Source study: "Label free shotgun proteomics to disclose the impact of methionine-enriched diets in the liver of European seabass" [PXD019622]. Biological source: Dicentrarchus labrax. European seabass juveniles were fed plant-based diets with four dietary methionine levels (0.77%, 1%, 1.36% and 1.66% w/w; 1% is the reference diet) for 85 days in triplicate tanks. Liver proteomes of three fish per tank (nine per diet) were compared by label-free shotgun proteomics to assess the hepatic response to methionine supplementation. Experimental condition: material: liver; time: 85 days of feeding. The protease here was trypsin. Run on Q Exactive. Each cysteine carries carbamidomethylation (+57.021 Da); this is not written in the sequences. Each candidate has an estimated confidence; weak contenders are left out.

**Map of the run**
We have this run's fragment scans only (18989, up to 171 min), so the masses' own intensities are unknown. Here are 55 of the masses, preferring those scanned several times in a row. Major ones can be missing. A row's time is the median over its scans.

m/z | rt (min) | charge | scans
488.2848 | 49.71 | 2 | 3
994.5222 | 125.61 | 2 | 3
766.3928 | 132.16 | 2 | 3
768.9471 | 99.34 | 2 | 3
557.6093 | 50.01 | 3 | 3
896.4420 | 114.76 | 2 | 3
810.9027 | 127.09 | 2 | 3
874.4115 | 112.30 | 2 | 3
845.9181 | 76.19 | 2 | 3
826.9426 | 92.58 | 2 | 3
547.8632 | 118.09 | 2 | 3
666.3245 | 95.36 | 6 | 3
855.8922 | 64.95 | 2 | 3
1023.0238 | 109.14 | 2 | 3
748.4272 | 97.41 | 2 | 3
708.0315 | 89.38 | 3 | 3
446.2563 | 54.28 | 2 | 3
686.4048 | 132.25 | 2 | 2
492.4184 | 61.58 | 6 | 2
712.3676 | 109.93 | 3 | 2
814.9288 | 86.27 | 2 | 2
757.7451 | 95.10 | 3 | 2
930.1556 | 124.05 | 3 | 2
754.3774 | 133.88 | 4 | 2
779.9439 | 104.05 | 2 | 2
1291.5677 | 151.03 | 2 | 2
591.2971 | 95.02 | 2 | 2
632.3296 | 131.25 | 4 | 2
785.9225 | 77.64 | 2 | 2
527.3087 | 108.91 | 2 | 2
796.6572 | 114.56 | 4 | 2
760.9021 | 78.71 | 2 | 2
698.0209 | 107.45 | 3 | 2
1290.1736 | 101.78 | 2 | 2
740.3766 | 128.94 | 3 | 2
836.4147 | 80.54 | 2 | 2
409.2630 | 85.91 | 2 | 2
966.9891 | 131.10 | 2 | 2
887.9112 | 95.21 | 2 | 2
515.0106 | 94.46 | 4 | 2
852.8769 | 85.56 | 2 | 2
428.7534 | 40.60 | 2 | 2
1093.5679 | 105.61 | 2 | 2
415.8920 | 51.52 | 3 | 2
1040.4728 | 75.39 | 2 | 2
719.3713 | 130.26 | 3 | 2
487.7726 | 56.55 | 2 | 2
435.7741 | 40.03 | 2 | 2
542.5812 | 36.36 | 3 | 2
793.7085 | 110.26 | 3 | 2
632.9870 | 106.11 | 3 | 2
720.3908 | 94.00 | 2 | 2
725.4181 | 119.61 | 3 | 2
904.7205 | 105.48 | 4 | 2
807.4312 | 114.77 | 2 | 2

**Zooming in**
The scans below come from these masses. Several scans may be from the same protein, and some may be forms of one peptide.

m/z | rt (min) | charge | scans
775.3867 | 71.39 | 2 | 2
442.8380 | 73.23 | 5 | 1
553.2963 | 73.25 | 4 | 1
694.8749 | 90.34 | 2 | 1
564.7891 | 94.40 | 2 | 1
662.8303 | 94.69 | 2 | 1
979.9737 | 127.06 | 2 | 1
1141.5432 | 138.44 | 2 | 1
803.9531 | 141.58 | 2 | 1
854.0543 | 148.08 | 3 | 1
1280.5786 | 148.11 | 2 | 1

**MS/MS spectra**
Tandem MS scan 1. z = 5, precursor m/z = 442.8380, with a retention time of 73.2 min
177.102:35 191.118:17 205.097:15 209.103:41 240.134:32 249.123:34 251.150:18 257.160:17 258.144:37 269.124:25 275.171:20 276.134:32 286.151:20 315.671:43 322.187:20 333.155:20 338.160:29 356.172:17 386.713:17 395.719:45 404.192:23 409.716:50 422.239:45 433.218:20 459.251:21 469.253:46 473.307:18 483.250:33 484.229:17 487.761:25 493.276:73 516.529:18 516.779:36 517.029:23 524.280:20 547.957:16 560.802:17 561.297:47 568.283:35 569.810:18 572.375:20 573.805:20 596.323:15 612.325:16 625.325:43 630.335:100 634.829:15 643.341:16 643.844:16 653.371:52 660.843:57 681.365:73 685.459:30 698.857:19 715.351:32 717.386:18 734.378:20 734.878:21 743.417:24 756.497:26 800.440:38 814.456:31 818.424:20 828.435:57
Annotated peaks:
275.171: y2
422.239: y3
493.276: y4
630.335: y5
315.671: y5²⁺
743.417: y6
814.456: y7
573.805: y10²⁺
433.218: b3
715.351: b6
828.435: b7
483.250: b8²⁺
561.297: b10²⁺
634.829: b11²⁺
698.857: b12²⁺
734.378: b13²⁺
257.160: y2-H2O
258.144: y2-NH3
249.123: a2
800.440: a7
322.187: internal AIH
333.155: internal GFQ
356.172: internal HAF
404.192: internal GFQA
469.253: internal IHAF
484.229: internal HAFQ
734.878: b13²⁺ 13C
Peptide call: FERPGQLHVGFQAIHAFQK
Conf.: 99%

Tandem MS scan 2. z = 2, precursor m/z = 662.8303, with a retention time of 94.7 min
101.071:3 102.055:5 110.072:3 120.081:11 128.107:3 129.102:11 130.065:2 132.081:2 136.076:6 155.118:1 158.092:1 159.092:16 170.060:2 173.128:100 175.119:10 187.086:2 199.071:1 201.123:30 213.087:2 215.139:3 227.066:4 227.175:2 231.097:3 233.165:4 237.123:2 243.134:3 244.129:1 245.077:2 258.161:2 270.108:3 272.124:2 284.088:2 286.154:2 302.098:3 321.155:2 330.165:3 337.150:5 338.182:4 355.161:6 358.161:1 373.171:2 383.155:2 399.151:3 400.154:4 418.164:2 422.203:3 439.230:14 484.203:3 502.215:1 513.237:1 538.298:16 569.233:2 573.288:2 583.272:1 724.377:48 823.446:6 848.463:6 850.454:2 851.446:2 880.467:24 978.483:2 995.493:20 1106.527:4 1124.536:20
Annotated peaks:
175.119: y1
338.182: y2
439.230: y3
538.298: y4
724.377: y5
823.446: y6
880.467: y7
995.493: y8
1124.536: y9
201.123: b2
330.165: b3
502.215: b5
158.092: y1-NH3
321.155: y2-NH3
422.203: y3-NH3
1106.527: y9-H2O
484.203: b5-H2O
583.272: b6-H2O
173.128: a2
215.139: internal LE-CO
227.066: internal ED-H2O
243.134: internal LE
245.077: internal ED
258.161: internal VW-CO
272.124: internal DGV
284.088: internal EDG-H2O
286.154: internal VW
302.098: internal EDG
358.161: internal LED
102.055: E immonium
136.076: Y immonium
159.092: W immonium
Peptide call: SLEDGVWVTYR
Conf.: 99%

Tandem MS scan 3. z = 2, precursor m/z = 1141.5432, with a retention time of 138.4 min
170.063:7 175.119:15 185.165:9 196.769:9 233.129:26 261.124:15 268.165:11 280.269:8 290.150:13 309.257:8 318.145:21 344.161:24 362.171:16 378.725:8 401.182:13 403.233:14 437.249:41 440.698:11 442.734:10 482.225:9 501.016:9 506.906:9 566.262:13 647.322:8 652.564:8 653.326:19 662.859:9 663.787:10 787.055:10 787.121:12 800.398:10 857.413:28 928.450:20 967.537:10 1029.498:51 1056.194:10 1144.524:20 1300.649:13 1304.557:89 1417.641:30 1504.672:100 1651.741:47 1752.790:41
Annotated peaks:
175.119: y1
437.249: y3
653.326: y5
800.398: y6
857.413: y7
928.450: y8
1029.498: y9
1144.524: y10
1304.557: y11
1417.641: y12
1504.672: y13
1651.741: y14
1752.790: y15
185.165: a2
233.129: internal PY-CO
261.124: internal PY
268.165: internal LGP
318.145: internal GPY
344.161: internal PYT-H2O
362.171: internal PYT
Peptide call: VLGPYTFSICDTAGFTDYVR
Conf.: 99%

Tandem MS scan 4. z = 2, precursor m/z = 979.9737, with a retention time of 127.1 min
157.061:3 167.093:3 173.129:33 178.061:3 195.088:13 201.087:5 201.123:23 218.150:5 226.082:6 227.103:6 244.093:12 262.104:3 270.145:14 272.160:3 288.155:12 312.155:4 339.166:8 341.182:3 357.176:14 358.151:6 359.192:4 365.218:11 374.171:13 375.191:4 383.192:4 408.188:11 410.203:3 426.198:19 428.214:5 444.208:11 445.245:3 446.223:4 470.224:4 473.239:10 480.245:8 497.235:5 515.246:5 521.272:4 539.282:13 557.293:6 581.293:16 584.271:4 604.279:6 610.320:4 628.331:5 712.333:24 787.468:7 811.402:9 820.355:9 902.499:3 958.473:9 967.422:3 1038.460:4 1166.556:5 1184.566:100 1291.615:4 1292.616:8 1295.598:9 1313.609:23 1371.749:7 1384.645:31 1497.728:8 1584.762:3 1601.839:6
Annotated peaks:
218.150: y2
365.218: y3
480.245: y4
581.293: y5
712.333: y6
811.402: y7
958.473: y8
1184.566: y10
1313.609: y11
1384.645: y12
1497.728: y13
1584.762: y14
201.123: b2
288.155: b3
375.191: b4
1166.556: y10-H2O
584.271: y10-NH3²⁺
1295.598: y11-H2O
270.145: b3-H2O
357.176: b4-H2O
444.208: b5-H2O
557.293: b6-H2O
628.331: b7-H2O
173.129: a2
201.087: internal AE
227.103: internal EP
244.093: internal SSS-H2O
262.104: internal SSS
272.160: internal SLA
359.192: internal SSLA
374.171: internal PEF
473.239: internal PEFV
604.279: internal PEFVM
Peptide call: SISSSLAEPEFVMTDFAK
Conf.: 99%
Likely interfering peptide: GHYTEGAELVDSVLDVVR, charge 2, m/z 979.99; its peaks: b2 195.088, b3 358.151, y7 787.468, y8 902.499, y13 1371.749, y15 1601.839

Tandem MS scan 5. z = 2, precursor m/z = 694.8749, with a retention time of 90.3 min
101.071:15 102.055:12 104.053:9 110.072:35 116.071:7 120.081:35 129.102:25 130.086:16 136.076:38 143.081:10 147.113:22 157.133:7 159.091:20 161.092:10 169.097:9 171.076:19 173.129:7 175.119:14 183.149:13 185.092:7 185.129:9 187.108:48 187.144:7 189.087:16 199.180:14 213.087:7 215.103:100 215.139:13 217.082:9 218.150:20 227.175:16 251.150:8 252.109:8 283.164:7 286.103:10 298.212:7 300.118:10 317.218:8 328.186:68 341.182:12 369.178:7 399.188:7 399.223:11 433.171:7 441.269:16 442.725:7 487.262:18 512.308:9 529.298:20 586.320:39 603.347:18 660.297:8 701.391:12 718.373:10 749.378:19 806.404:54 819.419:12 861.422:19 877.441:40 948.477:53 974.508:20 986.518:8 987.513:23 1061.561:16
Annotated peaks:
147.113: y1
218.150: y2
317.218: y3
529.298: y5
586.320: y6
749.378: y7
806.404: y8
877.441: y9
948.477: y10
1061.561: y11
215.103: b2
328.186: b3
441.269: b4
512.308: b5
129.102: y1-H2O
130.086: y1-NH3
187.108: a2
143.081: internal AA
157.133: internal LA-CO
185.092: internal PD-CO
185.129: internal LA
199.180: internal LL-CO
213.087: internal PD
227.175: internal LL
298.212: internal LLA
369.178: internal GPDV
433.171: internal YGPD
136.076: Y immonium
Peptide call: DVLLAAGYGPDVAK
Conf.: 99%

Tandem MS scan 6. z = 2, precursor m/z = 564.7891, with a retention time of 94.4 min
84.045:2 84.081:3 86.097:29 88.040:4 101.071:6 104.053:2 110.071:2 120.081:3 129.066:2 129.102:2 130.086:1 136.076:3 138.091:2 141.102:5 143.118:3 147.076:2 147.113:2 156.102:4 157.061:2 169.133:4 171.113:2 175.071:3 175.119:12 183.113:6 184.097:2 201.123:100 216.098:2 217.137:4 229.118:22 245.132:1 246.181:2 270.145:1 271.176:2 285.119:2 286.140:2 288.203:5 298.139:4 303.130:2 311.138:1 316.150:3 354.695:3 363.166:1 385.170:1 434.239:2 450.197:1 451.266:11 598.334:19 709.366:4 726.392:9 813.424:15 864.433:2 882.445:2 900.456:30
Annotated peaks:
175.119: y1
288.203: y2
451.266: y3
598.334: y4
726.392: y5
813.424: y6
900.456: y7
229.118: b2
316.150: b3
271.176: y2-NH3
434.239: y3-NH3
709.366: y5-NH3
882.445: y7-H2O
298.139: b3-H2O
385.170: b4-H2O
88.040: a1
201.123: a2
147.076: internal SS-CO
157.061: internal SS-H2O
175.071: internal SS
216.098: internal SQ
285.119: internal SSQ-H2O
303.130: internal SSQ
311.138: internal FY
363.166: internal SQF
450.197: internal SSQF
84.045: Q-NH3 immonium
86.097: L/I immonium
101.071: Q immonium
120.081: F immonium
136.076: Y immonium
Peptide call: DLSSQFYLR
Conf.: 99%

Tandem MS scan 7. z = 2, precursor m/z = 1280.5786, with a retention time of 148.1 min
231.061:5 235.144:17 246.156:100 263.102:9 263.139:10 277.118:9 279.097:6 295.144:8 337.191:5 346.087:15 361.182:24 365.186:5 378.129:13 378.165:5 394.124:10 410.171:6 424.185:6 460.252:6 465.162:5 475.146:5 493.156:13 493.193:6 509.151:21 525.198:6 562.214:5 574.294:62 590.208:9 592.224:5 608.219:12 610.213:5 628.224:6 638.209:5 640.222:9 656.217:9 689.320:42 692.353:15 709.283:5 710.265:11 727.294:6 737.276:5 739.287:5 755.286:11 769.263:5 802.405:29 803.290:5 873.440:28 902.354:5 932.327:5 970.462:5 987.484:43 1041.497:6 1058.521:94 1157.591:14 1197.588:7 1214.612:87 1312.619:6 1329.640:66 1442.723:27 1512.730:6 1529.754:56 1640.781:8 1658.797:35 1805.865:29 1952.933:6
Annotated peaks:
246.156: y2
361.182: y3
460.252: y4
574.294: y5
689.320: y6
802.405: y7
873.440: y8
987.484: y9
1058.521: y10
1157.591: y11
1214.612: y12
1329.640: y13
1442.723: y14
1529.754: y15
1658.797: y16
1805.865: y17
1952.933: y18
263.139: b2
378.165: b3
493.193: b4
608.219: b5
755.286: b6
902.354: b7
970.462: y9-NH3
1041.497: y10-NH3
1197.588: y12-NH3
1312.619: y13-NH3
1512.730: y15-NH3
1640.781: y16-H2O
590.208: b5-H2O
737.276: b6-H2O
235.144: a2
727.294: a6
231.061: internal DD
263.102: internal DF
277.118: internal FE
279.097: internal YD
295.144: internal FF
346.087: internal DDD
378.129: internal DDF
394.124: internal YDD
410.171: internal DFF
424.185: internal FFE
493.156: internal DDDF
509.151: internal YDDD
525.198: internal DDFF
Peptide call: VYDDDFFESLDGVANALDNVDAR
Conf.: 99%

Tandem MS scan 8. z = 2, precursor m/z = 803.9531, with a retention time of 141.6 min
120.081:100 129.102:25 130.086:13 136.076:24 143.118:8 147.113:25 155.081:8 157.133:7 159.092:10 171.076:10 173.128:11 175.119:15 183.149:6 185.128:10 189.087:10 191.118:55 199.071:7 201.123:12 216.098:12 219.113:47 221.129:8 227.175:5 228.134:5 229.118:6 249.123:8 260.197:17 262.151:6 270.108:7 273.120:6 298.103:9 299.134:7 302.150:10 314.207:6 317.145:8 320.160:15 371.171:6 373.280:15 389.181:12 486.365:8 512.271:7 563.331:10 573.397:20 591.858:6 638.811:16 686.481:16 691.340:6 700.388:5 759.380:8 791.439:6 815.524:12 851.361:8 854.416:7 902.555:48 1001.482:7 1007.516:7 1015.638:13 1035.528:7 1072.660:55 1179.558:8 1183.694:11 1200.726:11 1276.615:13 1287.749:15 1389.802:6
Annotated peaks:
147.113: y1
260.197: y2
373.280: y3
486.365: y4
573.397: y5
686.481: y6
815.524: y7
902.555: y8
1015.638: y9
1072.660: y10
1200.726: y11
1287.749: y12
219.113: b2
320.160: b3
129.102: y1-H2O
130.086: y1-NH3
1183.694: y11-NH3
591.858: y11-H2O²⁺
302.150: b3-H2O
389.181: b4-H2O
191.118: a2
171.076: internal TS-H2O
173.128: internal LS-CO
189.087: internal TS
201.123: internal LS
216.098: internal SQ
221.129: internal FT-CO
227.175: internal LL
249.123: internal FT
273.120: internal SQG
299.134: internal TSQ-H2O
314.207: internal LSL
317.145: internal TSQ
120.081: F immonium
Peptide call: AFTSQGLSELSLLLK
Conf.: 99%

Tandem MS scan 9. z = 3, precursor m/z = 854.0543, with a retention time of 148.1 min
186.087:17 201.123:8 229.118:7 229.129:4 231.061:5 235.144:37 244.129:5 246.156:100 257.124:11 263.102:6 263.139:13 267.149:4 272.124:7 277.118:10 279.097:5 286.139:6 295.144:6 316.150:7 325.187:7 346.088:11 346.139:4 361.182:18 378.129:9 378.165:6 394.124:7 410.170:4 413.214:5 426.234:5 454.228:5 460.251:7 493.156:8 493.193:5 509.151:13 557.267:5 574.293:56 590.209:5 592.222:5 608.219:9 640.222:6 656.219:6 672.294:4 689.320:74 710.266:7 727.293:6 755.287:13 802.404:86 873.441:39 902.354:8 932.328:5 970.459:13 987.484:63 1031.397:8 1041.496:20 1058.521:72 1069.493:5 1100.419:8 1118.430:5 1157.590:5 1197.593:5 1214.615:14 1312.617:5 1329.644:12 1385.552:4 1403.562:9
Same neutral mass as scan 7, in a different charge state and at about the same time. The peaks in common include that scan's y6, y7, y8, y9, y10, y11, y12 and y13.
Annotated peaks:
246.156: y2
361.182: y3
460.251: y4
574.293: y5
689.320: y6
802.404: y7
873.441: y8
987.484: y9
1058.521: y10
1157.590: y11
1214.615: y12
1329.644: y13
263.139: b2
378.165: b3
493.193: b4
608.219: b5
755.287: b6
902.354: b7
1031.397: b8
1118.430: b9
1403.562: b12
229.129: y2-NH3
557.267: y5-NH3
672.294: y6-NH3
970.459: y9-NH3
1041.496: y10-NH3
1197.593: y12-NH3
1312.617: y13-NH3
590.209: b5-H2O
1100.419: b9-H2O
1385.552: b12-H2O
235.144: a2
727.293: a6
186.087: internal AN
201.123: internal SL
229.118: internal LD
231.061: internal DD
257.124: internal ANA
263.102: internal DF
267.149: internal FF-CO
272.124: internal DGV
277.118: internal FE
279.097: internal YD
286.139: internal LDG
295.144: internal FF
316.150: internal SLD
346.088: internal DDD
378.129: internal DDF
394.124: internal YDD
410.170: internal DFF
493.156: internal DDDF
509.151: internal YDDD
Peptide call: VYDDDFFESLDGVANALDNVDAR
Conf.: 99%

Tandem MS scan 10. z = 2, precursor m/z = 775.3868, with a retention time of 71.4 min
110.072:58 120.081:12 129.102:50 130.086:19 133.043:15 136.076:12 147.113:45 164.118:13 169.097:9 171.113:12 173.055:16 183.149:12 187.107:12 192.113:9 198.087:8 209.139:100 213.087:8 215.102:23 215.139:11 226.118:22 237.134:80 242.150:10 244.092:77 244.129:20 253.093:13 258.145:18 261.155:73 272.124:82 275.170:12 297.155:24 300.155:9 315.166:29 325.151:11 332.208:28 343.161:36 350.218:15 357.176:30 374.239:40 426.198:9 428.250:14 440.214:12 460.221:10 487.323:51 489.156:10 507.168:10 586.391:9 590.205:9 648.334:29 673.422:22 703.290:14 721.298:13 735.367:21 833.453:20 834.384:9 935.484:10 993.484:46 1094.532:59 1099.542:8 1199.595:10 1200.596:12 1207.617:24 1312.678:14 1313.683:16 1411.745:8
Annotated peaks:
147.113: y1
261.155: y2
374.239: y3
487.323: y4
586.391: y5
673.422: y6
833.453: y7
993.484: y8
1094.532: y9
1207.617: y10
215.102: b2
272.124: b3
343.161: b4
129.102: y1-H2O
130.086: y1-NH3
325.151: b4-H2O
187.107: a2
244.129: a3
315.166: a4
242.150: internal GAL
244.092: internal DGA
357.176: internal DGAL
460.221: internal CSVL
507.168: internal CCSV
133.043: C(cam) immonium
Peptide call: VDGALTCCSVLINK
Conf.: 99%

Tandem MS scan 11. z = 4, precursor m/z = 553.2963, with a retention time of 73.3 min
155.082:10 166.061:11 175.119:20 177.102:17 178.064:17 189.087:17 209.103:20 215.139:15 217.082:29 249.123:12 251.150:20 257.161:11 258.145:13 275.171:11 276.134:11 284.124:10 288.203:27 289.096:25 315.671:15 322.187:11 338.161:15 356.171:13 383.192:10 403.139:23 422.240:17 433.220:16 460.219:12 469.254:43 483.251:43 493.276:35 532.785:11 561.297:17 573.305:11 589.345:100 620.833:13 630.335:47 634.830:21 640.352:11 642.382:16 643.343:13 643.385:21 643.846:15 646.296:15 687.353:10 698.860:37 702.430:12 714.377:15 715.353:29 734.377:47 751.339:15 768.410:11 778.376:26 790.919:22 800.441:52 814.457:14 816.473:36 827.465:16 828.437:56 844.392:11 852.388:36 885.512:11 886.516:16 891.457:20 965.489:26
Same neutral mass as scan 1, at another charge and at about the same time. Recurring here: that scan's b12²⁺, b13²⁺, y2, y3, y4, y5, y5²⁺ and y7.
Annotated peaks:
275.171: y2
422.240: y3
493.276: y4
630.335: y5
315.671: y5²⁺
814.457: y7
433.220: b3
715.353: b6
828.437: b7
965.489: b8
483.251: b8²⁺
532.785: b9²⁺
561.297: b10²⁺
634.830: b11²⁺
698.860: b12²⁺
734.377: b13²⁺
790.919: b14²⁺
573.305: b15³⁺
257.161: y2-H2O
258.145: y2-NH3
249.123: a2
687.353: a6
800.441: a7
322.187: internal AIH
356.171: internal HAF
469.254: internal IHAF
Peptide call: FERPGQLHVGFQAIHAFQK
Conf.: 99%

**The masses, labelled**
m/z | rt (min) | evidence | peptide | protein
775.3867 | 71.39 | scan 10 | VDGALTCCSVLINK | ddah1
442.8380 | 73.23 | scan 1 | FERPGQLHVGFQAIHAFQK | E1 ubiquitin-activating enzyme (A0A8C4HKC1)
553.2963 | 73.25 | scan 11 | FERPGQLHVGFQAIHAFQK | E1 ubiquitin-activating enzyme (A0A8C4HKC1)
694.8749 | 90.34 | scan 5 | DVLLAAGYGPDVAK | suox
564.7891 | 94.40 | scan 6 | DLSSQFYLR | E1 ubiquitin-activating enzyme (A0A8C4HKC1)
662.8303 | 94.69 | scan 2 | SLEDGVWVTYR | suox
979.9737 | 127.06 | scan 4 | SISSSLAEPEFVMTDFAK | E1 ubiquitin-activating enzyme (A0A8C4HKC1)
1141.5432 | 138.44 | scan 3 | VLGPYTFSICDTAGFTDYVR | E1 ubiquitin-activating enzyme (A0A8C4HKC1)
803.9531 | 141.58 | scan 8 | AFTSQGLSELSLLLK | W2 domain-containing protein (A0A8P4GCZ6)
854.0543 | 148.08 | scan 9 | VYDDDFFESLDGVANALDNVDAR | E1 ubiquitin-activating enzyme (A0A8C4HKC1)
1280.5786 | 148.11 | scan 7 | VYDDDFFESLDGVANALDNVDAR | E1 ubiquitin-activating enzyme (A0A8C4HKC1)

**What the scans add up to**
- Scans 1, 3, 4, 6, 7, 9 and 11: 5 peptides of E1 ubiquitin-activating enzyme (A0A8C4HKC1). These scans cover residues 137-145, 295-314, 331-367 and 585-607 of its 1083 residues.
- Scans 2 and 5: 2 peptides of Sulfite oxidase (suox, A0A8C4EDH6). These scans cover residues 105-115 and 310-323 of its 572 residues.